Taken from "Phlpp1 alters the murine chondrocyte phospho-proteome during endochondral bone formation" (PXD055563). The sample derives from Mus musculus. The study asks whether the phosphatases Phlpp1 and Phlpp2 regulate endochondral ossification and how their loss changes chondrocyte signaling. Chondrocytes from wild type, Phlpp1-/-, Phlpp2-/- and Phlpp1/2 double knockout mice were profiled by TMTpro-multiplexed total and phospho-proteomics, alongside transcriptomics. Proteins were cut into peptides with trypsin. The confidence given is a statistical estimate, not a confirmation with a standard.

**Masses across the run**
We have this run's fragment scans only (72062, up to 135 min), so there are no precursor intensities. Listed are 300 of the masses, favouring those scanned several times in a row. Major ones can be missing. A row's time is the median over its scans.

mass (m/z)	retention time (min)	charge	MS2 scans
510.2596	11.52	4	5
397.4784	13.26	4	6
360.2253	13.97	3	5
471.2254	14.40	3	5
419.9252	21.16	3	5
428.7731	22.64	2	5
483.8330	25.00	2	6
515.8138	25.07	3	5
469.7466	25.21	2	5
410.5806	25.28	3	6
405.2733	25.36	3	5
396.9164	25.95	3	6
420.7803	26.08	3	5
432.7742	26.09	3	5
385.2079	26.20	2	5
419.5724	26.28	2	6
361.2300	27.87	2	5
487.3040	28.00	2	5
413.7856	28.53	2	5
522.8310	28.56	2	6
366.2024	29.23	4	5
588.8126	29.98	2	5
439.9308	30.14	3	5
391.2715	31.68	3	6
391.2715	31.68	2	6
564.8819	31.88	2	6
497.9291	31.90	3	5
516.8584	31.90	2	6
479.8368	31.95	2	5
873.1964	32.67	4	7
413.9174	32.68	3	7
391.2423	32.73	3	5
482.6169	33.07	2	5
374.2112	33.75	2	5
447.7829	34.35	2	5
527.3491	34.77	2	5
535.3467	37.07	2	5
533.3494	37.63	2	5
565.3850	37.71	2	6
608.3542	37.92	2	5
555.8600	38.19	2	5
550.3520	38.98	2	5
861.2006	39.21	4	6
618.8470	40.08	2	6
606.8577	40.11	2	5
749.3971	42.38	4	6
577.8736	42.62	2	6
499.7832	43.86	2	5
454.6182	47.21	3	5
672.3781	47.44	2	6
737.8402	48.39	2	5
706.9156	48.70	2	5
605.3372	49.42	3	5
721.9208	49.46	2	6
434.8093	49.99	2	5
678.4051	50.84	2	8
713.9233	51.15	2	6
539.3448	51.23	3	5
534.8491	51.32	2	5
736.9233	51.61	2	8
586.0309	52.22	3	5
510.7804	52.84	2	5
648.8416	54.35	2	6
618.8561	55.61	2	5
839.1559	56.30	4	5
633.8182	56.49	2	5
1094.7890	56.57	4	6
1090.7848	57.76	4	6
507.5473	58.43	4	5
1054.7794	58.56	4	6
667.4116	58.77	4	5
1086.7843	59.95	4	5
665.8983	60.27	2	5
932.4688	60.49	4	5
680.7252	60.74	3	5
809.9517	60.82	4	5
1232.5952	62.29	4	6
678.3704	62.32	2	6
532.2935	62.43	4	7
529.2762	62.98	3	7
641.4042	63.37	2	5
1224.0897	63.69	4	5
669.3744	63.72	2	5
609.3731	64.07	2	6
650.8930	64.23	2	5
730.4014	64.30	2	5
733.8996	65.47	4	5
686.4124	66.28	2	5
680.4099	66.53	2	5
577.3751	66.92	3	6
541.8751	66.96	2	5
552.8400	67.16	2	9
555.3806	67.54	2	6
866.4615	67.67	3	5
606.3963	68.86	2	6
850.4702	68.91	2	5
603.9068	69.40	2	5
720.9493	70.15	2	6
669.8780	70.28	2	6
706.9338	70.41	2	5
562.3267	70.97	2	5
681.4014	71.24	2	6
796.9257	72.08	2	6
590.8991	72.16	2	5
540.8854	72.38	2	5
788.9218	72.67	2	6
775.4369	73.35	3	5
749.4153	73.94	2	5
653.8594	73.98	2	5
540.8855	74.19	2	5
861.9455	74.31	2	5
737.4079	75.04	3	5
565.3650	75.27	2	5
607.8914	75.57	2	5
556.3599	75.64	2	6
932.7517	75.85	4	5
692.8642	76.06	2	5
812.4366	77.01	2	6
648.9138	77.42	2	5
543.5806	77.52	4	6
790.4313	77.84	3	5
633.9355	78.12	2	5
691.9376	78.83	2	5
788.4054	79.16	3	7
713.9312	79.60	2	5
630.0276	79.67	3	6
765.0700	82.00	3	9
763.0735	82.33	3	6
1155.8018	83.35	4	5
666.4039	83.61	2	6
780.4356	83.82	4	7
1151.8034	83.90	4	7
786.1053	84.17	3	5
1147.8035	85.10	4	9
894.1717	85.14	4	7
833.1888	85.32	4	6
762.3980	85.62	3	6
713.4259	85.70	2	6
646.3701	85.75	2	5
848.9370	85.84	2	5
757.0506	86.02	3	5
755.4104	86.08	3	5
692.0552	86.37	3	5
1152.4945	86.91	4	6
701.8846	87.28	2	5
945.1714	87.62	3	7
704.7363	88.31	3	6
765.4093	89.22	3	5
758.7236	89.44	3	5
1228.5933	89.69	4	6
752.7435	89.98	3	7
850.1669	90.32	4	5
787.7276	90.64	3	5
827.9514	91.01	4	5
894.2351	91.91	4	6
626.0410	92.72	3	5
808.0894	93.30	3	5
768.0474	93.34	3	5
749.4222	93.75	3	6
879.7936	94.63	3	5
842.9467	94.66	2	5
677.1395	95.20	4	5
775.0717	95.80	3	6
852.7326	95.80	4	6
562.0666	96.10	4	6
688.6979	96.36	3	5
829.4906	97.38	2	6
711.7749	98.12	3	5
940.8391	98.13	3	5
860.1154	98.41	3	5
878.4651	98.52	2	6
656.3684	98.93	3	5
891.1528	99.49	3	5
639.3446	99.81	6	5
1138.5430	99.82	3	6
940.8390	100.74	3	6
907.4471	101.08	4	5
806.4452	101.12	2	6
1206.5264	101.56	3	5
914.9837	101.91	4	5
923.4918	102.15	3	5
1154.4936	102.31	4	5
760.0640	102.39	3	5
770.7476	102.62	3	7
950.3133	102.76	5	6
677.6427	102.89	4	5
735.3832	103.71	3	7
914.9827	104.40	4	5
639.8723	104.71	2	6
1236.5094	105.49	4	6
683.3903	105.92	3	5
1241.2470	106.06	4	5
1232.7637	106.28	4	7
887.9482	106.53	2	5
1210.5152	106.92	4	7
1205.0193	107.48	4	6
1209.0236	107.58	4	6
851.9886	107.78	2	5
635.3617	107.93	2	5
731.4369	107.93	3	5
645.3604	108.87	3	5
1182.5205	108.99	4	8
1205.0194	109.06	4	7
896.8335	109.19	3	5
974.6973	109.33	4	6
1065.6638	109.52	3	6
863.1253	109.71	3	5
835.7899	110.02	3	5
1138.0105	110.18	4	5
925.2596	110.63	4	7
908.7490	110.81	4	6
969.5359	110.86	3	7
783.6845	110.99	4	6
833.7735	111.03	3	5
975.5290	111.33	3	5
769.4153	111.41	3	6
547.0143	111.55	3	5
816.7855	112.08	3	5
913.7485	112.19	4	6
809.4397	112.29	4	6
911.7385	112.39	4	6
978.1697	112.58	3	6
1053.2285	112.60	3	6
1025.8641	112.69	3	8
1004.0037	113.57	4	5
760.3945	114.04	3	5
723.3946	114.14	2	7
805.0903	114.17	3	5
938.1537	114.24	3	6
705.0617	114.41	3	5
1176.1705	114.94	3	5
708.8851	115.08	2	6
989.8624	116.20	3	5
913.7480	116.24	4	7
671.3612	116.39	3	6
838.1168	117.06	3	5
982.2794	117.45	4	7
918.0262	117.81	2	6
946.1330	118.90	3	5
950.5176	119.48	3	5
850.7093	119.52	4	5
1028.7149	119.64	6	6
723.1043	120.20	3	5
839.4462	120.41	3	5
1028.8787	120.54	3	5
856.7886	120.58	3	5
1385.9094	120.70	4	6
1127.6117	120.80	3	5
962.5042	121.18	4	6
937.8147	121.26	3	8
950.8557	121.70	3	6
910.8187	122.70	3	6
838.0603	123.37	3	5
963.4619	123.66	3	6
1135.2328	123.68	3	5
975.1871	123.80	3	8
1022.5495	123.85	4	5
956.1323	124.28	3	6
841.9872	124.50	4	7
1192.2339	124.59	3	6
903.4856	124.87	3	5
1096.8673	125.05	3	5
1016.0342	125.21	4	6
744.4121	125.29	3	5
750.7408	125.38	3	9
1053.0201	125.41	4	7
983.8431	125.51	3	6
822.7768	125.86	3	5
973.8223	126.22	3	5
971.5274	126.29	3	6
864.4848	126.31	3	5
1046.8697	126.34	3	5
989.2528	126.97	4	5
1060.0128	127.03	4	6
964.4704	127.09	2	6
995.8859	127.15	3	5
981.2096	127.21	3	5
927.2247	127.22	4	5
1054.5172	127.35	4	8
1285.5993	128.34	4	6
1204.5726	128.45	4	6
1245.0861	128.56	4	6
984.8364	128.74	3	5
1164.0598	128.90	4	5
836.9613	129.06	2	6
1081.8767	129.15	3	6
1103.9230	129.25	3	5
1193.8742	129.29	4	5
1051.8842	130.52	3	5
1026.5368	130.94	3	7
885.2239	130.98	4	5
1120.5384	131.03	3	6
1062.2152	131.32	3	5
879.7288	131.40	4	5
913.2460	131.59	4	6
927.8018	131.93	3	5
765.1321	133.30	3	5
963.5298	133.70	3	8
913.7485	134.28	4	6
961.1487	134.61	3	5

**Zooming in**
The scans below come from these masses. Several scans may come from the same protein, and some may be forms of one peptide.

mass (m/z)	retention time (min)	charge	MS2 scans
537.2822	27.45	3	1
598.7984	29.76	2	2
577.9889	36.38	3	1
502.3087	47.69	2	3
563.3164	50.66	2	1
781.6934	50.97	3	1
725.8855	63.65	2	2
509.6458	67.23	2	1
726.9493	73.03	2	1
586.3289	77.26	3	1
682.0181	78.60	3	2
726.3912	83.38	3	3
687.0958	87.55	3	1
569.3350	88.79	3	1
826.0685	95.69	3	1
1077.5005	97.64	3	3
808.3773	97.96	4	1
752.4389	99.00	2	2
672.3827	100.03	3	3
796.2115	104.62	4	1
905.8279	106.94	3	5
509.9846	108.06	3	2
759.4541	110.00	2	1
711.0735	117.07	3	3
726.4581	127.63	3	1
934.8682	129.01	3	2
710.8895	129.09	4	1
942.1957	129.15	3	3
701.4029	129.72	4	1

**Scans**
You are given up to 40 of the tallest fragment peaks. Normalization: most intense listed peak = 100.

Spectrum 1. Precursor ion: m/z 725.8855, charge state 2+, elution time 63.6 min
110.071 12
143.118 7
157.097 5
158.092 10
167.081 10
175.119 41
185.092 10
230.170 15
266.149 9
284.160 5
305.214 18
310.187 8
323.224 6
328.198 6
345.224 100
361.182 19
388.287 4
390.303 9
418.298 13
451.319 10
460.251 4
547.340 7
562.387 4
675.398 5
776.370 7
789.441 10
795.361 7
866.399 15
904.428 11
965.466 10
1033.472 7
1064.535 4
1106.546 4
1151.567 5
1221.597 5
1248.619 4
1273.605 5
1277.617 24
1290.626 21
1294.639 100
Potential peptides: {"[TMTpro]-LEQGGMADGLR": 0.99}
From: U4/U6.U5 tri-snRNP-associated protein 1 (Sart1, Q9Z315)
Peak identities: 158.092 y1-NH3 | 175.119 y1 | 266.149 y5 2+ | 305.214 cleaved tag | 328.198 y3-NH3 | 345.224 y3 | 390.303 a1 | 418.298 b1 | 460.251 y4 | 547.340 b2 | 675.398 b3 | 776.370 y8 | 789.441 b5 | 904.428 y9 | 1033.472 y10 | 1106.546 b8

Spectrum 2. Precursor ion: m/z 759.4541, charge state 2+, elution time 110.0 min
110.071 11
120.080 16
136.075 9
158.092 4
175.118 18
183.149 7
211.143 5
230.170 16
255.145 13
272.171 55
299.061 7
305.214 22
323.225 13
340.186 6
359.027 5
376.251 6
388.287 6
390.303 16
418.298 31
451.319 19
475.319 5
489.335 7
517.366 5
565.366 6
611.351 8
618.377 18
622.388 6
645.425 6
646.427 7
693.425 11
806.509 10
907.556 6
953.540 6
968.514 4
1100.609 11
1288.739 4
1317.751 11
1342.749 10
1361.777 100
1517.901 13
Potential peptides: {"[TMTpro]-LFGALTPLEPR": 0.99}
From: AP-3 complex subunit delta-1 (Ap3d1, O54774)
Peak identities: 120.080 F immonium | 158.092 y1-NH3 | 175.118 y1 | 255.145 y2-NH3 | 272.171 y2 | 305.214 cleaved tag | 340.186 internal-PLE | 390.303 a1 | 418.298 b1 | 565.366 b2 | 611.351 y5 | 622.388 b3 | 693.425 b4 | 806.509 b5 | 907.556 b6 | 953.540 y9 | 1100.609 y10 | 1517.901 parent

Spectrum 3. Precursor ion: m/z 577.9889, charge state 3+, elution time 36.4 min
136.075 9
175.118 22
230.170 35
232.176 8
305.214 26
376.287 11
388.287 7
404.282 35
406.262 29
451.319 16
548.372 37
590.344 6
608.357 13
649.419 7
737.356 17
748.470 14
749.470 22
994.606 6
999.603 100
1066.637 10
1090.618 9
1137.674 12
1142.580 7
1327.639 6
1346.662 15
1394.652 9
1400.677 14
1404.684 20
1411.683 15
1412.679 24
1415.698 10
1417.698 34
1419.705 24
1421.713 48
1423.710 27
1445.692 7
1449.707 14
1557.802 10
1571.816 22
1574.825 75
Potential peptides: {"[TMTpro]-EK[TMTpro]EAAYQER": 0.90}
From: RNA-binding protein 25 (Rbm25, B2RY56)
Peak identities: 136.075 Y immonium | 175.118 y1 | 305.214 cleaved tag | 406.262 a1 | 737.356 y6 | 1066.637 b4 | 1137.674 b5

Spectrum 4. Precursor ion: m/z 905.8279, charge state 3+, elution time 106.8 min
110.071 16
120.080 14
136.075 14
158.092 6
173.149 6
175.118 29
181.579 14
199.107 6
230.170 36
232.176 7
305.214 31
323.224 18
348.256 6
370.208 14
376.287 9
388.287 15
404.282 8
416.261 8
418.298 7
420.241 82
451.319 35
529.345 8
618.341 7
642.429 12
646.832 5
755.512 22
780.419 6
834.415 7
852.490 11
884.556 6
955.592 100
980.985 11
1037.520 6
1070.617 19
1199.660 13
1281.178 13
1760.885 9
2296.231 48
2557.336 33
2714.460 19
Potential peptides: {"[TMTpro]-DPTSESYK[TMTpro]EDAELLLQIR": 0.99}
From: SUMO-activating enzyme subunit 1 (Sae1, Q9R1T2)
Peak identities: 136.075 Y immonium | 158.092 y1-NH3 | 175.118 y1 | 199.107 internal-PT | 305.214 cleaved tag | 416.261 y3 | 420.241 b1 | 529.345 y4 | 618.341 b3 | 642.429 y5 | 755.512 y6 | 834.415 b5 | 884.556 y7 | 955.592 y8 | 980.985 b12 2+ | 1037.520 b13 2+ | 1070.617 y9 | 1199.660 y10 | 1760.885 b10 | 2296.231 y17

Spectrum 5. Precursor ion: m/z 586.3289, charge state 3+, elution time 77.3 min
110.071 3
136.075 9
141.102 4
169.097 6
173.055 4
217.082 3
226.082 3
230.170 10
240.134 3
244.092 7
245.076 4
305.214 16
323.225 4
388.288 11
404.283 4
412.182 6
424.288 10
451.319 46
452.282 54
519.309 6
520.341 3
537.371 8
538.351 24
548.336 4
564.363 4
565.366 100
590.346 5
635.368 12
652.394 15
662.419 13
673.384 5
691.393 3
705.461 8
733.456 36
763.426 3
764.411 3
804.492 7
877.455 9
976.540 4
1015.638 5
Potential peptides: {"[TMTpro]-FLPAAGDENSK[TMTpro]": 0.99}
From: Nucleolar protein 1 (Nop2, E9QN31)
Peak identities: 141.102 internal-PA-CO | 169.097 internal-PA | 173.055 internal-GD | 217.082 internal-DE-CO | 226.082 internal-EN-H2O | 240.134 internal-PAA | 244.092 internal-EN | 245.076 internal-DE | 305.214 cleaved tag | 412.182 internal-PAAGD | 424.288 a1 | 451.319 y1 | 452.282 b1 | 520.341 y2-H2O | 537.371 a2 | 538.351 y2 | 565.366 b2 | 635.368 y3-NH3 | 652.394 y3 | 662.419 b3 | 705.461 a4 | 733.456 b4 | 763.426 y4-H2O | 764.411 y4-NH3 | 804.492 b5 | 976.540 b7

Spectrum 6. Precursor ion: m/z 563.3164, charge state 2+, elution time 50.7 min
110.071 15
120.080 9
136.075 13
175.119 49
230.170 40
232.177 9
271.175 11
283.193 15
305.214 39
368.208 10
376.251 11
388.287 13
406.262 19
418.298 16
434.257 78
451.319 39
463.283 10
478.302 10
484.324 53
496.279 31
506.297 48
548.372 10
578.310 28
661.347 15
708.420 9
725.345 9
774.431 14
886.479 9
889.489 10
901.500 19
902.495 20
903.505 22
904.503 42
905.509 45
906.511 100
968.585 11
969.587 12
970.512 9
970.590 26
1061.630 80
Potential peptides: {"[TMTpro]-ASDM[Oxidation]LIR": 0.90}
From: RNA-binding protein 25 (Rbm25, B2RY56)
Peak identities: 175.119 y1 | 271.175 y2-NH3 | 305.214 cleaved tag | 376.251 b1 | 463.283 b2 | 484.324 y4-CH4SO | 578.310 b3 | 661.347 b4-CH4SO | 725.345 b4 | 774.431 b5-CH4SO

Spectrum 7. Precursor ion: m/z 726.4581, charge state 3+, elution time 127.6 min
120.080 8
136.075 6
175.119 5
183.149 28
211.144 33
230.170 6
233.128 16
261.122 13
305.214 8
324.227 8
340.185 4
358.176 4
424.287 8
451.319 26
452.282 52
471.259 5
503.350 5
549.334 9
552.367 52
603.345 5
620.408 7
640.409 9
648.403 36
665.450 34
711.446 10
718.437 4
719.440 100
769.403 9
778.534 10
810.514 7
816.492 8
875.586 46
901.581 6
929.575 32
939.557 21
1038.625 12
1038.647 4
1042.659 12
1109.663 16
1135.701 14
Potential peptides: {"[TMTpro]-FPVAPLIPYPLITK[TMTpro]": 0.99}
From: RNA-binding protein 25 (Rbm25, B2RY56)
Peak identities: 120.080 F immonium | 136.075 Y immonium | 183.149 internal-PL-CO | 211.144 internal-PL | 233.128 internal-PY-CO | 261.122 internal-PY | 305.214 cleaved tag | 324.227 y3-H2O 2+ | 358.176 internal-PYP | 424.287 a1 | 451.319 y1 | 452.282 b1 | 471.259 internal-IPYP | 549.334 b2 | 552.367 y2 | 620.408 a3 | 648.403 b3 | 665.450 y3 | 719.440 b4 | 778.534 y4 | 816.492 b5 | 875.586 y5 | 901.581 a6 | 929.575 b6 | 1038.647 y6 | 1042.659 b7 | 1135.701 y7

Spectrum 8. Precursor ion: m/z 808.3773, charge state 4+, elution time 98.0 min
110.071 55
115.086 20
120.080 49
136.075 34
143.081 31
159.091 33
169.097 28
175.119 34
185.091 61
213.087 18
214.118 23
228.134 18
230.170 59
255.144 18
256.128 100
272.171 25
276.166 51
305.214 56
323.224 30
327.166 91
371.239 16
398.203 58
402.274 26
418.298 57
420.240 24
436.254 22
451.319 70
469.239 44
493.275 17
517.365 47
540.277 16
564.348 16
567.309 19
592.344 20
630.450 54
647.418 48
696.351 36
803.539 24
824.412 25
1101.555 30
Potential peptides: {"[Acetyl]-AAAAAAAAAAGDSDSWDADTFSM[Oxidation]EDPVRK[TMTpro]": 0.90}
From: Eukaryotic translation initiation factor 3 subunit J-A (Eif3j1, Q3UGC7) (or a close relative)
Peak identities: 120.080 F immonium | 159.091 W immonium | 185.091 b2 | 214.118 internal-AAA | 228.134 a3 | 256.128 b3 | 305.214 cleaved tag | 327.166 b4 | 398.203 b5 | 402.274 y4 2+ | 451.319 y1 | 469.239 b6 | 540.277 b7 | 803.539 y4

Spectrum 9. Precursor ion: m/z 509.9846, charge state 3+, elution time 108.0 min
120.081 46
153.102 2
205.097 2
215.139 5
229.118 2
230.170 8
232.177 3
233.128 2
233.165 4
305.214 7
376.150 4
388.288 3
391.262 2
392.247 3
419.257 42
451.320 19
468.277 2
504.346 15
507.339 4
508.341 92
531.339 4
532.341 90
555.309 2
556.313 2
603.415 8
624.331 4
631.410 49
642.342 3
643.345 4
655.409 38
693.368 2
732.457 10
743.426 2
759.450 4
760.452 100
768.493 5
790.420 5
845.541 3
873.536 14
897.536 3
Potential peptides: {"[TMTpro]-NLVELFGK[TMTpro]": 0.99}
From: Integral membrane protein 2A (Itm2a, Q61500)
Peak identities: 120.081 F immonium | 205.097 internal-FG | 229.118 internal-VE | 305.214 cleaved tag | 391.262 a1 | 419.257 b1 | 451.320 y1 | 504.346 a2 | 508.341 y2 | 532.341 b2 | 603.415 a3 | 631.410 b3 | 655.409 y3 | 732.457 a4 | 743.426 b4-NH3 | 760.452 b4 | 768.493 y4 | 845.541 a5 | 873.536 b5 | 897.536 y5

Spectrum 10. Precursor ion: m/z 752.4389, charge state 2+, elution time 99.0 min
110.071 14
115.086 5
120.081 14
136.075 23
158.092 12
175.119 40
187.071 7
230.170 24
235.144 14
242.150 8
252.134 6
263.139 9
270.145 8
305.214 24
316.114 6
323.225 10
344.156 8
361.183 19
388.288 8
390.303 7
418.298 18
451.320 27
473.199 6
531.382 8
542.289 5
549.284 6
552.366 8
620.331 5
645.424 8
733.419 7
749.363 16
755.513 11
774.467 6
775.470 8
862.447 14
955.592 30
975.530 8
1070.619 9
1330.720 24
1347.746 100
Compared with scan 4, this peptide measures about 1211.60 Da lighter. Recurring here: scan 4's y1, y6, y8 and y9. Shifted by that mass: that scan's b10 to 549.284 (b2 here).
Potential peptides: {"[TMTpro]-EDAELLLQIR": 0.99}
From: SUMO-activating enzyme subunit 1 (Sae1, Q9R1T2)
Peak identities: 158.092 y1-NH3 | 175.119 y1 | 305.214 cleaved tag | 316.114 internal-DAE | 549.284 b2 | 749.363 b4 | 755.513 y6 | 862.447 b5 | 955.592 y8 | 975.530 b6 | 1070.619 y9

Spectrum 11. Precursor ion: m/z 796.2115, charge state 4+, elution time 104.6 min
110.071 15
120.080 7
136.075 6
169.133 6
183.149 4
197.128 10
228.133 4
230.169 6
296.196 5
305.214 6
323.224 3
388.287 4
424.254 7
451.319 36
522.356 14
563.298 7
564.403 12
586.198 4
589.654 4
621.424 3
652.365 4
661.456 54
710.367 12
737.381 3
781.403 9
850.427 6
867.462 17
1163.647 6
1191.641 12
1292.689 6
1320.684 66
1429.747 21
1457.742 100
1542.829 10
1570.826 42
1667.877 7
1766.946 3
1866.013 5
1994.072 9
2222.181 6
Potential peptides: {"[TMTpro]-RYQDAPGVEHIPVVQIDLSVPLK[TMTpro]": 0.99}
From: AP-3 complex subunit delta-1 (Ap3d1, O54774)
Peak identities: 110.071 H immonium | 136.075 Y immonium | 169.133 internal-PV-CO | 197.128 internal-PV | 228.133 internal-VQ | 296.196 internal-PVV | 305.214 cleaved tag | 424.254 internal-PVVQ | 451.319 y1 | 564.403 y2 | 589.654 b13 3+ | 652.365 internal-PVVQID | 661.456 y3 | 867.462 b4 | 1163.647 a8 | 1191.641 b8 | 1292.689 a9 | 1320.684 b9 | 1429.747 a10 | 1457.742 b10 | 1542.829 a11 | 1570.826 b11 | 1667.877 b12 | 1766.946 b13 | 1866.013 b14 | 1994.072 b15 | 2222.181 b17

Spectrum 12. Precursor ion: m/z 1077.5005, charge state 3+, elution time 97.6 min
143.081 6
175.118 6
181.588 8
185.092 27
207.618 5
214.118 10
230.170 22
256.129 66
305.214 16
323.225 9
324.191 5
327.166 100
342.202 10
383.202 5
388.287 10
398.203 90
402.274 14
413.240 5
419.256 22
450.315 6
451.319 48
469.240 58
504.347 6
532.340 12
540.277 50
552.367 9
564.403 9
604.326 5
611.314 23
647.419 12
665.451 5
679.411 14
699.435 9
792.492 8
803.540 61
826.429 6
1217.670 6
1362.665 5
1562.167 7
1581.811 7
Same neutral mass as scan 8, in a different charge state and at about the same time. Shared peaks include scan 8's b3, b4, b5, b6, b7, y1, y4 and y4 2+.
Potential peptides: {"[Acetyl]-AAAAAAAAAAGDSDSWDADTFSM[Oxidation]EDPVRK[TMTpro]": 0.90}
From: Eukaryotic translation initiation factor 3 subunit J-A (Eif3j1, Q3UGC7) (or a close relative)
Peak identities: 143.081 internal-AA | 185.092 b2 | 214.118 internal-AAA | 256.129 b3 | 305.214 cleaved tag | 327.166 b4 | 398.203 b5 | 402.274 y4 2+ | 451.319 y1 | 469.240 b6 | 540.277 b7 | 611.314 b8 | 803.540 y4

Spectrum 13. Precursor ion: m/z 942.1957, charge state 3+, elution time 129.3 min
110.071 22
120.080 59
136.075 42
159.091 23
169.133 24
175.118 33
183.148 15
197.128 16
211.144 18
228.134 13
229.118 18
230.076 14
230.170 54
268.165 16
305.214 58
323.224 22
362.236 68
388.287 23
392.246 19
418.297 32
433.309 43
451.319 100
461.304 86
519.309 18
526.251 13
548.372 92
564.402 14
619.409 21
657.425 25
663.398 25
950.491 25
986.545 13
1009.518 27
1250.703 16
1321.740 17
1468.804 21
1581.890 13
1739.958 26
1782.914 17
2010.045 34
Potential peptides: {"[TMTpro]-GVPVAEEVSALFAGELNPVAPK[TMTpro] plus a sodium ion in place of a proton (+21.982 Da), site not determined": 0.90}
From: AP-3 complex subunit delta-1 (Ap3d1, O54774)
Peak identities: 120.080 F immonium | 169.133 internal-VP-CO | 197.128 internal-VP | 228.134 internal-LN | 229.118 internal-EV | 268.165 internal-PVA | 305.214 cleaved tag | 362.236 b1 | 433.309 a2 | 451.319 y1 | 461.304 b2 | 526.251 internal-PVAEE | 548.372 y2 | 619.409 y3 | 657.425 b4 | 986.545 b7 | 1250.703 y9 | 1321.740 y10 | 1468.804 y11 | 1581.890 y12 | 1739.958 y14 | 1782.914 b15 | 2010.045 b17

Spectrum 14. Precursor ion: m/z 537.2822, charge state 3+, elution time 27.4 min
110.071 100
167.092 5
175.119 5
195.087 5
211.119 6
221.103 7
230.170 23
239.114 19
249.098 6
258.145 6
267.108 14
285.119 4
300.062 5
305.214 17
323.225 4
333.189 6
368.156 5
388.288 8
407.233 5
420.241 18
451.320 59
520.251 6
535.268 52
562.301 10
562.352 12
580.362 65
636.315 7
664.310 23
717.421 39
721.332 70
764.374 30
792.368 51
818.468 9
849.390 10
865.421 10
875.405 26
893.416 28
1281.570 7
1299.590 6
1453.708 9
Potential peptides: {"[TMTpro]-DDEGATHEK[TMTpro]": 0.99}
From: AP-3 complex subunit delta-1 (Ap3d1, O54774)
Peak identities: 110.071 H immonium | 211.119 internal-TH-CO | 221.103 internal-TH-H2O | 239.114 internal-TH | 249.098 internal-HE-H2O | 267.108 internal-HE | 305.214 cleaved tag | 368.156 internal-THE | 420.241 b1 | 451.320 y1 | 535.268 b2 | 562.352 y2-H2O | 580.362 y2 | 636.315 a3 | 664.310 b3 | 717.421 y3 | 721.332 b4 | 764.374 a5 | 792.368 b5 | 818.468 y4 | 865.421 a6 | 875.405 b6-H2O | 893.416 b6

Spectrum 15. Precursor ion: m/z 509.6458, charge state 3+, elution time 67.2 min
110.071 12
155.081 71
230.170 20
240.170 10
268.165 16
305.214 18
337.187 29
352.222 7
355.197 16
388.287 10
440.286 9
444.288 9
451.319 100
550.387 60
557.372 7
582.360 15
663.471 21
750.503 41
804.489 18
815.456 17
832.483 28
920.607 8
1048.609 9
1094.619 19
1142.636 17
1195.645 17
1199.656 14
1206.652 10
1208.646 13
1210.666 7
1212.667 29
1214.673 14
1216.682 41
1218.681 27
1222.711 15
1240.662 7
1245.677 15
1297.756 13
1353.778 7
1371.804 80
Potential peptides: {"[TMTpro]-RLEEIMK[TMTpro]": 0.50, "[TMTpro]-RLEELMK[TMTpro]": 0.50}
These differ only by I and L, which have the same mass.
From: Splicing factor, suppressor of white-apricot homolog (Sfswap, Q3USH5) (or a close relative)
Peak identities, taking the likeliest candidate: 305.214 cleaved tag | 352.222 b3 2+ | 451.319 y1 | 557.372 b2-NH3 | 582.360 y2 | 804.489 a4 | 815.456 b4-NH3 | 832.483 b4 | 1048.609 y6-H2O

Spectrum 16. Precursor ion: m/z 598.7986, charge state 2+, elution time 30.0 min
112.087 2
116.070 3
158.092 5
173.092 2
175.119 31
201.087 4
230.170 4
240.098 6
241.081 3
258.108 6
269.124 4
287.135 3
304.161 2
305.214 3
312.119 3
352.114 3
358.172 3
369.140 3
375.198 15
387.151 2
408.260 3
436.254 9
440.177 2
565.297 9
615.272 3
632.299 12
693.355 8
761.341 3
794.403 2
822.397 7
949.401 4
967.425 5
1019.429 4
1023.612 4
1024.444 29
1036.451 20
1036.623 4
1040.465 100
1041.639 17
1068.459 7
Potential peptides: {"[TMTpro]-MEQEAER": 0.99}
From: RNA-binding protein 25 (Rbm25, B2RY56)
Peak identities: 112.087 R-NH3 immonium | 158.092 y1-NH3 | 175.119 y1 | 287.135 y2-NH3 | 304.161 y2 | 305.214 cleaved tag | 358.172 y3-NH3 | 369.140 internal-EQE-H2O | 375.198 y3 | 387.151 internal-EQE | 408.260 a1 | 436.254 b1 | 565.297 b2 | 615.272 y5-NH3 | 632.299 y5 | 693.355 b3 | 761.341 y6 | 794.403 a4 | 822.397 b4

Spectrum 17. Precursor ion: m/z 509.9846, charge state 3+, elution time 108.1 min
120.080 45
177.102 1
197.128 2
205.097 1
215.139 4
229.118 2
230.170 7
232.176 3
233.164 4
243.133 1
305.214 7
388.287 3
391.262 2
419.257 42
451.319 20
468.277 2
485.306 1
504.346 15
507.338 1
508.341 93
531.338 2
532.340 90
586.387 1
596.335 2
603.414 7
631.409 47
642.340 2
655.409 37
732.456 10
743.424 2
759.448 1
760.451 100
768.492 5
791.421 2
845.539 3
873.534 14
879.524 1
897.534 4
Same precursor as scan 9 and at about the same time. Shared peaks include scan 9's b3, b4, b5, y1, y2, y3, y4 and y5.
Potential peptides: {"[TMTpro]-NLVELFGK[TMTpro]": 0.99}
From: Integral membrane protein 2A (Itm2a, Q61500)
Peak identities: 120.080 F immonium | 177.102 internal-FG-CO | 205.097 internal-FG | 215.139 internal-EL-CO | 229.118 internal-VE | 243.133 internal-EL | 305.214 cleaved tag | 391.262 a1 | 419.257 b1 | 451.319 y1 | 504.346 a2 | 508.341 y2 | 532.340 b2 | 603.414 a3 | 631.409 b3 | 655.409 y3 | 732.456 a4 | 743.424 b4-NH3 | 760.451 b4 | 768.492 y4 | 845.539 a5 | 873.534 b5 | 879.524 y5-H2O | 897.534 y5

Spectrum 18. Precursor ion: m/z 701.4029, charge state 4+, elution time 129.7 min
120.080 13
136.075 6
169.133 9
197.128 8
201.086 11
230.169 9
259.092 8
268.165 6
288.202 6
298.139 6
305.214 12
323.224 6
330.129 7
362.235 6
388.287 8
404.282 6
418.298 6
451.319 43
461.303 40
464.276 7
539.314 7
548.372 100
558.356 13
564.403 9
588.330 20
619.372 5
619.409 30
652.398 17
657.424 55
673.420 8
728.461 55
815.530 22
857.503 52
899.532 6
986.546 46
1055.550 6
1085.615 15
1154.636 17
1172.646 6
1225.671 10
Compared with scan 13, this peptide measures about 21.98 Da lighter. The peaks in common include scan 13's b1, b2, b4, b7, y1, y2 and y3.
Potential peptides: {"[TMTpro]-GVPVAEEVSALFAGELNPVAPK[TMTpro]": 0.99}
From: AP-3 complex subunit delta-1 (Ap3d1, O54774)
Peak identities: 120.080 F immonium | 169.133 internal-VP-CO | 197.128 internal-VP | 201.086 internal-AE | 259.092 internal-EE | 268.165 internal-PVA | 305.214 cleaved tag | 330.129 internal-AEE | 362.235 b1 | 451.319 y1 | 461.303 b2 | 548.372 y2 | 558.356 b3 | 619.409 y3 | 657.424 b4 | 728.461 b5 | 815.530 y5 | 857.503 b6 | 986.546 b7 | 1085.615 b8 | 1154.636 b9-H2O | 1172.646 b9 | 1225.671 b10-H2O

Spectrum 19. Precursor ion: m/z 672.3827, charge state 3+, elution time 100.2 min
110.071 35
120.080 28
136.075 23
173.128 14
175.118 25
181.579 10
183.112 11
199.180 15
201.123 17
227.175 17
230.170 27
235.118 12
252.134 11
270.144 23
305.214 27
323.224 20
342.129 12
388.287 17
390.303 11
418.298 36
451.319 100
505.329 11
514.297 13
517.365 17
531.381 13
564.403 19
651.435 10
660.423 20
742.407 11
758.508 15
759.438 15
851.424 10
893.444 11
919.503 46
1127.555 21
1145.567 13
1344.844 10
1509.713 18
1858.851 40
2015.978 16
Potential peptides: {"[TMTpro]-LLESGDLSMNSIK[TMTpro]": 0.99}
From: AP-3 complex subunit delta-1 (Ap3d1, O54774)
Peak identities: 305.214 cleaved tag | 390.303 a1 | 418.298 b1 | 451.319 y1 | 531.381 b2 | 564.403 y2 | 651.435 y3 | 660.423 b3 | 919.503 b6

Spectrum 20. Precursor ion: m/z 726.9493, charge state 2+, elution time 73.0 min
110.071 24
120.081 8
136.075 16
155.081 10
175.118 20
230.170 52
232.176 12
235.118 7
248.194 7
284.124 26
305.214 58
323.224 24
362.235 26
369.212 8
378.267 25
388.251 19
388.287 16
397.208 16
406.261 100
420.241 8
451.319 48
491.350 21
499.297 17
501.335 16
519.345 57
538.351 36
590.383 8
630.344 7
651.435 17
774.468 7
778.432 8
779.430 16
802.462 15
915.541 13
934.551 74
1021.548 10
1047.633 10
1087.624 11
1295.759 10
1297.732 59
Potential peptides: {"[TMTpro]-TLPGELSK[TMTpro]": 0.99}
From: Nucleolar protein 1 (Nop2, E9QN31)
Peak identities: 155.081 internal-PG | 284.124 internal-PGE | 305.214 cleaved tag | 378.267 a1 | 397.208 internal-LPGE | 406.261 b1 | 451.319 y1 | 491.350 a2 | 501.335 b2-H2O | 519.345 b2 | 538.351 y2 | 651.435 y3 | 774.468 a5 | 802.462 b5 | 915.541 b6 | 934.551 y6 | 1047.633 y7

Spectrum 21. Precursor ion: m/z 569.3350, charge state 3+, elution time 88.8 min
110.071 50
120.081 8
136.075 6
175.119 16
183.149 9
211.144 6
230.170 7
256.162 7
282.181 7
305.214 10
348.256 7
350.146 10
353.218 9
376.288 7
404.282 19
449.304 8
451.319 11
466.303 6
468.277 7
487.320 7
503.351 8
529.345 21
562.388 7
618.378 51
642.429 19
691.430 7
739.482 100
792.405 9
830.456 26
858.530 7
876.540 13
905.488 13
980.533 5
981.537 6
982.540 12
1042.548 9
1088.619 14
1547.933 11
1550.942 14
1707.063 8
Potential peptides: {"[TMTpro]-VVDPDHPLAALVR": 0.99}
From: Splicing factor, suppressor of white-apricot homolog (Sfswap, Q3USH5)
Peak identities: 110.071 H immonium | 175.119 y1 | 183.149 internal-PL-CO | 211.144 internal-PL | 282.181 internal-PLA | 305.214 cleaved tag | 350.146 internal-PDH | 353.218 internal-PLAA | 376.288 a1 | 404.282 b1 | 466.303 internal-PLAAL | 503.351 b2 | 529.345 y5 | 618.378 b3 | 642.429 y6 | 739.482 y7 | 830.456 b5 | 876.540 y8 | 1088.619 y10

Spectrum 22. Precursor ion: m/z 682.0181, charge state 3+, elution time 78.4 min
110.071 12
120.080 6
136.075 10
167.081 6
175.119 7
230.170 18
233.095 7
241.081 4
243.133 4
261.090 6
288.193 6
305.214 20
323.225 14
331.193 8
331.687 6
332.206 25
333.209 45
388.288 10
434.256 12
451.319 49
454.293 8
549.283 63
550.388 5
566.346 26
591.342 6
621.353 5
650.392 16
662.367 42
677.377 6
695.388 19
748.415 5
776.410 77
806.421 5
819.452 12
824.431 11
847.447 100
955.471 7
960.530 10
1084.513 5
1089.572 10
Potential peptides: {"[TMTpro]-EDINAIEMEEDK[TMTpro]": 0.99}
From: RNA-binding protein 25 (Rbm25, B2RY56)
Peak identities: 233.095 internal-EM-CO | 243.133 internal-IE | 261.090 internal-EM | 305.214 cleaved tag | 434.256 b1 | 451.319 y1 | 549.283 b2 | 566.346 y2 | 662.367 b3 | 677.377 y3-H2O | 695.388 y3 | 748.415 a4 | 776.410 b4 | 806.421 y4-H2O | 819.452 a5 | 824.431 y4 | 847.447 b5 | 955.471 y5 | 960.530 b6 | 1084.513 y6 | 1089.572 b7

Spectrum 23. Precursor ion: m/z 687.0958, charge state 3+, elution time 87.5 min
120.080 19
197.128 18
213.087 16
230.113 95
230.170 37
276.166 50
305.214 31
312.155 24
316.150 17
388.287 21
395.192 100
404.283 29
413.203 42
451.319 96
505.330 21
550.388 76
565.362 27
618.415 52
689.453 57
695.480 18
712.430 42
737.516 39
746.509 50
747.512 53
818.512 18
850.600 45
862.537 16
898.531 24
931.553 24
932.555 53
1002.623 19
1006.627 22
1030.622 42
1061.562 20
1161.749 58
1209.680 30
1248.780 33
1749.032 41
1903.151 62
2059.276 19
Potential peptides: {"[TMTpro]-K[TMTpro]LPVDSVFNK[TMTpro]": 0.99}
From: RNA-binding protein 25 (Rbm25, B2RY56)
Peak identities: 120.080 F immonium | 305.214 cleaved tag | 312.155 internal-PVD | 451.319 y1 | 565.362 y2 | 712.430 y3 | 737.516 b1 | 850.600 b2 | 898.531 y5 | 1161.749 b5 | 1209.680 y8 | 1248.780 b6 | 2059.276 parent

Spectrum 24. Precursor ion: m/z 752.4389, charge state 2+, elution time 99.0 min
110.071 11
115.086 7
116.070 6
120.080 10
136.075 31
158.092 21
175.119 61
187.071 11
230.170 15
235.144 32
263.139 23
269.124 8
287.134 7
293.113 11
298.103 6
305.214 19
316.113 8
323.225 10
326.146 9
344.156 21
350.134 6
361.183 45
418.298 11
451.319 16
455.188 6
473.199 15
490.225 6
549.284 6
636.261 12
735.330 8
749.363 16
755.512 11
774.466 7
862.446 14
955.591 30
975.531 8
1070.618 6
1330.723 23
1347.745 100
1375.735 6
Same precursor as scan 10 and at about the same time. The peaks in common include that scan's b2, b4, b5, b6, y1, y6, y8 and y9.
Potential peptides: {"[TMTpro]-EDAELLLQIR": 0.99}
From: SUMO-activating enzyme subunit 1 (Sae1, Q9R1T2)
Peak identities: 158.092 y1-NH3 | 175.119 y1 | 298.103 internal-DAE-H2O | 305.214 cleaved tag | 316.113 internal-DAE | 549.284 b2 | 749.363 b4 | 755.512 y6 | 862.446 b5 | 955.591 y8 | 975.531 b6 | 1070.618 y9

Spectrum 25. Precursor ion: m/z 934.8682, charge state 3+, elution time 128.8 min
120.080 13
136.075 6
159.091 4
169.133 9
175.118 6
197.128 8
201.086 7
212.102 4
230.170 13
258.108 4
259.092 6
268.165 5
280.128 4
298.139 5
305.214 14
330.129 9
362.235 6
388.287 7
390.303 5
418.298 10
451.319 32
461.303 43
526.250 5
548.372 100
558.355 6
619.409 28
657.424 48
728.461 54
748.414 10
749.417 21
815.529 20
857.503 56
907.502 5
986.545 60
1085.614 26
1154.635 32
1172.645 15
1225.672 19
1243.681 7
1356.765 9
Same neutral mass as scan 18, at another charge. The peaks in common include scan 18's b6, b7, b8, b9, y1, y2, y3 and y5.
Potential peptides: {"[TMTpro]-GVPVAEEVSALFAGELNPVAPK[TMTpro]": 0.99}
From: AP-3 complex subunit delta-1 (Ap3d1, O54774)
Peak identities: 120.080 F immonium | 169.133 internal-VP-CO | 197.128 internal-VP | 201.086 internal-AE | 212.102 internal-NP | 258.108 internal-AGE | 259.092 internal-EE | 268.165 internal-PVA | 305.214 cleaved tag | 330.129 internal-AEE | 362.235 b1 | 451.319 y1 | 461.303 b2 | 526.250 internal-PVAEE | 548.372 y2 | 558.355 b3 | 619.409 y3 | 657.424 b4 | 728.461 b5 | 815.529 y5 | 857.503 b6 | 986.545 b7 | 1085.614 b8 | 1154.635 b9-H2O | 1172.645 b9 | 1225.672 b10-H2O | 1243.681 b10 | 1356.765 b11

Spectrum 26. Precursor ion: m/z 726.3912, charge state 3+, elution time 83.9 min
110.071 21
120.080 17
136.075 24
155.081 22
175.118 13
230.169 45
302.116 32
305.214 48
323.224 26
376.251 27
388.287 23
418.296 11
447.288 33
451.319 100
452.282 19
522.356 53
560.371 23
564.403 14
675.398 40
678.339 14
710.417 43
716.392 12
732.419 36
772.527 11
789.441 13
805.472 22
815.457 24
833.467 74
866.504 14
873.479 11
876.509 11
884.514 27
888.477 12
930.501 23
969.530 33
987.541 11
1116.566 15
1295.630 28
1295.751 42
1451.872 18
Potential peptides: {"[TMTpro]-AALDGTPGM[Oxidation]IGYGMAK[TMTpro]": 0.99}
From: Dihydropteridine reductase (Qdpr, Q8BVI4)
Peak identities: 136.075 Y immonium | 155.081 internal-PG | 302.116 internal-PGM[Oxidation] | 305.214 cleaved tag | 376.251 b1 | 447.288 b2 | 451.319 y1 | 522.356 y2 | 560.371 b3 | 675.398 b4 | 710.417 y4 | 732.419 b5 | 805.472 a6 | 815.457 b6-H2O | 833.467 b6 | 873.479 y5 | 930.501 y6 | 969.530 b8-H2O | 987.541 b8 | 1116.566 b9-H2O

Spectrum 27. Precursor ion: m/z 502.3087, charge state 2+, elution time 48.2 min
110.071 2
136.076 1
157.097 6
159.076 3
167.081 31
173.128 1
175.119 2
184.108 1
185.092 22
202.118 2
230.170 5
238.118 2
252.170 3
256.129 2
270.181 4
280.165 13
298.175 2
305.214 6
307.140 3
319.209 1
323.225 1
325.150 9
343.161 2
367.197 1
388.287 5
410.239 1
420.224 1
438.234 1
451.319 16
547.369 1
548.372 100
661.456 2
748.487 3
Potential peptides: {"SAPSIPK[TMTpro]": 0.98}
From: Malate dehydrogenase, cytoplasmic (Mdh1, P14152)
Peak identities: 157.097 internal-PS-CO | 159.076 b2 | 167.081 internal-PS-H2O | 185.092 internal-PS | 238.118 b3-H2O | 256.129 b3 | 280.165 internal-PSI-H2O | 298.175 internal-PSI | 305.214 cleaved tag | 325.150 b4-H2O | 343.161 b4 | 438.234 b5-H2O | 451.319 y1 | 548.372 y2 | 661.456 y3 | 748.487 y4

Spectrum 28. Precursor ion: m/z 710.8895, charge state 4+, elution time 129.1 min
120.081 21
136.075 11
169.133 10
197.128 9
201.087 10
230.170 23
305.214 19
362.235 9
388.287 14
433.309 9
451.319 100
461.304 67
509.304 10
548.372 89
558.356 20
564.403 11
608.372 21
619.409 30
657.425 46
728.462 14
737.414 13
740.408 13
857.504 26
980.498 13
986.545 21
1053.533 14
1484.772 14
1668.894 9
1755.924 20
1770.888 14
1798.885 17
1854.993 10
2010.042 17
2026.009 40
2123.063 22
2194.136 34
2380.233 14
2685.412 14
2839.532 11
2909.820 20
Relative to scan 25, this peptide measures about 37.95 Da heavier. The peaks in common include scan 25's b3, b4, b5, b6, b7, y1, y2 and y3.
Potential peptides: {"[TMTpro]-GVPVAEEVSALFAGELNPVAPK[TMTpro] + a calcium ion in place of two protons (+37.947 Da) (site open)": 0.90}
From: AP-3 complex subunit delta-1 (Ap3d1, O54774)
Peak identities: 120.081 F immonium | 169.133 internal-VP-CO | 197.128 internal-VP | 201.087 internal-AE | 305.214 cleaved tag | 362.235 b1 | 433.309 a2 | 451.319 y1 | 461.304 b2 | 548.372 y2 | 558.356 b3 | 619.409 y3 | 657.425 b4 | 728.462 b5 | 857.504 b6 | 986.545 b7 | 1484.772 y11 | 1668.894 y13 | 1755.924 y14 | 1770.888 a15 | 1798.885 b15 | 1854.993 y15 | 2026.009 b17 | 2123.063 b18 | 2380.233 y20

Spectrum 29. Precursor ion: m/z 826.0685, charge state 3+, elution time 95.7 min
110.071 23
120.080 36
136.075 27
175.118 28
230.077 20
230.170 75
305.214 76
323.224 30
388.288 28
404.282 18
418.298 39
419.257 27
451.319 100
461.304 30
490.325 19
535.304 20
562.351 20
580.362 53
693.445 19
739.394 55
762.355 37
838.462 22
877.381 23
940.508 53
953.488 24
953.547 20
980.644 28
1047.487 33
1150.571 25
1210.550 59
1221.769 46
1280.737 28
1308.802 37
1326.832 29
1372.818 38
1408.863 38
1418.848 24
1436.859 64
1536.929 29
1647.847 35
Potential peptides: {"[TMTpro]-ETFGVNNTVYGIDAMNPSSR": 0.90}
From: Eukaryotic translation initiation factor 3 subunit J-A (Eif3j1, Q3UGC7) (or a close relative)
Peak identities: 120.080 F immonium | 136.075 Y immonium | 175.118 y1 | 305.214 cleaved tag | 535.304 b2 | 739.394 b4 | 762.355 y7 | 838.462 b5 | 877.381 y8 | 1047.487 y10 | 1150.571 b8-NH3 | 1210.550 y11

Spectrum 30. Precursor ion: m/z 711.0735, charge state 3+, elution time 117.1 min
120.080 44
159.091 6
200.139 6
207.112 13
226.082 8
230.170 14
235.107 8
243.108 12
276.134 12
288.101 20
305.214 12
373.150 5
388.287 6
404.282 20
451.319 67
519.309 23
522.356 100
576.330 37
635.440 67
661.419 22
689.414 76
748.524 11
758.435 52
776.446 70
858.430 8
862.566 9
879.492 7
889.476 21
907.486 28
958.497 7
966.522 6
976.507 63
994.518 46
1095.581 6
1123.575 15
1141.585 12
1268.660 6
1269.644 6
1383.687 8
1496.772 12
Potential peptides: {"[TMTpro]-VDGISMSFQNLLAK[TMTpro]": 0.99}
From: AP-3 complex subunit delta-1 (Ap3d1, O54774)
Peak identities: 120.080 F immonium | 207.112 internal-SF-CO | 235.107 internal-SF | 243.108 internal-QN | 276.134 internal-FQ | 305.214 cleaved tag | 404.282 b1 | 451.319 y1 | 519.309 b2 | 522.356 y2 | 576.330 b3 | 635.440 y3 | 661.419 a4 | 689.414 b4 | 748.524 y4 | 758.435 b5-H2O | 776.446 b5 | 862.566 y5 | 879.492 a6 | 889.476 b6-H2O | 907.486 b6 | 966.522 a7 | 976.507 b7-H2O | 994.518 b7 | 1123.575 b8-H2O | 1141.585 b8 | 1269.644 b9 | 1383.687 b10 | 1496.772 b11

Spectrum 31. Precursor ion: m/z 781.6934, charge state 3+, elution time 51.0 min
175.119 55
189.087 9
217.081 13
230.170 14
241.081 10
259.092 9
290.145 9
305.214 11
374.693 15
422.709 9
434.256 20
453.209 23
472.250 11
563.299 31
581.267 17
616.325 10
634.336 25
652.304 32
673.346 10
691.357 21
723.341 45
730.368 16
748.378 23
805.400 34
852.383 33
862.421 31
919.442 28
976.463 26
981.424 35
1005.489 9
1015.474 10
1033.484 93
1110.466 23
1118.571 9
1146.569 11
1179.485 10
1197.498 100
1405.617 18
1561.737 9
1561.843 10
Potential peptides: {"[TMTpro]-EEAGGGGGGGISEEEAAQYDR": 0.99}
From: SUMO-activating enzyme subunit 1 (Sae1, Q9R1T2)
Peak identities: 175.119 y1 | 189.087 internal-SE-CO | 217.081 internal-SE | 241.081 internal-EE-H2O | 259.092 internal-EE | 290.145 y2 | 305.214 cleaved tag | 434.256 b1 | 453.209 y3 | 563.299 b2 | 581.267 y4 | 616.325 b3-H2O | 634.336 b3 | 652.304 y5 | 673.346 b4-H2O | 691.357 b4 | 723.341 y6 | 730.368 b5-H2O | 748.378 b5 | 805.400 b6 | 852.383 y7 | 862.421 b7 | 919.442 b8 | 976.463 b9 | 981.424 y8 | 1005.489 a10 | 1015.474 b10-H2O | 1033.484 b10 | 1110.466 y9 | 1118.571 a11 | 1146.569 b11 | 1179.485 y10-H2O | 1197.498 y10

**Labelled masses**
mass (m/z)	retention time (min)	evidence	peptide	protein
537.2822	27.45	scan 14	[TMTpro]-DDEGATHEK[TMTpro]	Ap3d1
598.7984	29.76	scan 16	[TMTpro]-MEQEAER	Rbm25
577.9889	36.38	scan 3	[TMTpro]-EK[TMTpro]EAAYQER	Rbm25
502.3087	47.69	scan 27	SAPSIPK[TMTpro]	Mdh1
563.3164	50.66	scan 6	[TMTpro]-ASDM[Oxidation]LIR	Rbm25
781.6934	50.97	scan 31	[TMTpro]-EEAGGGGGGGISEEEAAQYDR	Sae1
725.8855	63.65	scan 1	[TMTpro]-LEQGGMADGLR	Sart1
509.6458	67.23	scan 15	[TMTpro]-RLEEIMK[TMTpro] (I or L uncertain)	Sfswap (or a close relative)
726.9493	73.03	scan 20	[TMTpro]-TLPGELSK[TMTpro]	Nop2
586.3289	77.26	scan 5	[TMTpro]-FLPAAGDENSK[TMTpro]	Nop2
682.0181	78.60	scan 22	[TMTpro]-EDINAIEMEEDK[TMTpro]	Rbm25
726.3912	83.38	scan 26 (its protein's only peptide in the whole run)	[TMTpro]-AALDGTPGM[Oxidation]IGYGMAK[TMTpro]	Qdpr (rests on one peptide)
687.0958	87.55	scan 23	[TMTpro]-K[TMTpro]LPVDSVFNK[TMTpro]	Rbm25
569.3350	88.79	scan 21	[TMTpro]-VVDPDHPLAALVR	Sfswap
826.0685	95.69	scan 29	[TMTpro]-ETFGVNNTVYGIDAMNPSSR	Eif3j1 (or a close relative)
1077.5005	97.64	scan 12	[Acetyl]-AAAAAAAAAAGDSDSWDADTFSM[Oxidation]EDPVRK[TMTpro]	Eif3j1 (or a close relative)
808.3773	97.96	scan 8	[Acetyl]-AAAAAAAAAAGDSDSWDADTFSM[Oxidation]EDPVRK[TMTpro]	Eif3j1 (or a close relative)
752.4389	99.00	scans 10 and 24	[TMTpro]-EDAELLLQIR	Sae1
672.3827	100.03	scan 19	[TMTpro]-LLESGDLSMNSIK[TMTpro]	Ap3d1
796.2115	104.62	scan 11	[TMTpro]-RYQDAPGVEHIPVVQIDLSVPLK[TMTpro]	Ap3d1
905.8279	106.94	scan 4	[TMTpro]-DPTSESYK[TMTpro]EDAELLLQIR	Sae1
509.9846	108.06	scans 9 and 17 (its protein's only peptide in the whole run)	[TMTpro]-NLVELFGK[TMTpro]	Itm2a (rests on one peptide)
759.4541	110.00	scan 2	[TMTpro]-LFGALTPLEPR	Ap3d1
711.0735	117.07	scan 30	[TMTpro]-VDGISMSFQNLLAK[TMTpro]	Ap3d1
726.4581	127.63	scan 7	[TMTpro]-FPVAPLIPYPLITK[TMTpro]	Rbm25
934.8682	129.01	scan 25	[TMTpro]-GVPVAEEVSALFAGELNPVAPK[TMTpro]	Ap3d1
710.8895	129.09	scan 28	[TMTpro]-GVPVAEEVSALFAGELNPVAPK[TMTpro] plus a calcium ion in place of two protons (+37.947 Da), site not determined	Ap3d1
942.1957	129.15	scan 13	[TMTpro]-GVPVAEEVSALFAGELNPVAPK[TMTpro] plus a sodium ion in place of a proton (+21.982 Da), site not determined	Ap3d1
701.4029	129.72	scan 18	[TMTpro]-GVPVAEEVSALFAGELNPVAPK[TMTpro]	Ap3d1

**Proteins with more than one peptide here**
- Scans 2, 11, 13, 14, 18, 19, 25, 28 and 30: 6 peptides of AP-3 complex subunit delta-1 (Ap3d1, O54774). These scans cover residues 244-254, 589-610, 692-714, 1073-1081 and 1107-1133 of its 1199 residues.
- Scans 3, 6, 7, 16, 22 and 23: 6 peptides of RNA-binding protein 25 (Rbm25, B2RY56). These scans cover residues 98-104, 247-272, 447-455, 560-566 and 683-692 of its 838 residues.
- Scans 4, 10, 24 and 31: 3 peptides of SUMO-activating enzyme subunit 1 (Sae1, Q9R1T2). These scans cover residues 5-25 and 260-277 of its 350 residues.
- Scans 5 and 20: 2 peptides of Nucleolar protein 1 (Nop2, E9QN31). These scans cover residues 32-42 and 73-80 of its 794 residues.
- Scans 8, 12 and 29: 2 peptides of Eukaryotic translation initiation factor 3 subunit J-A (Eif3j1, Q3UGC7). These scans cover residues 2-30 and 137-156 of its 261 residues. Each could also come from a close relative.
- Scans 15 and 21: 2 peptides of Splicing factor, suppressor of white-apricot homolog (Sfswap, Q3USH5). These scans cover residues 309-315 and 319-331 of its 945 residues. 1 of the peptides could also come from a close relative.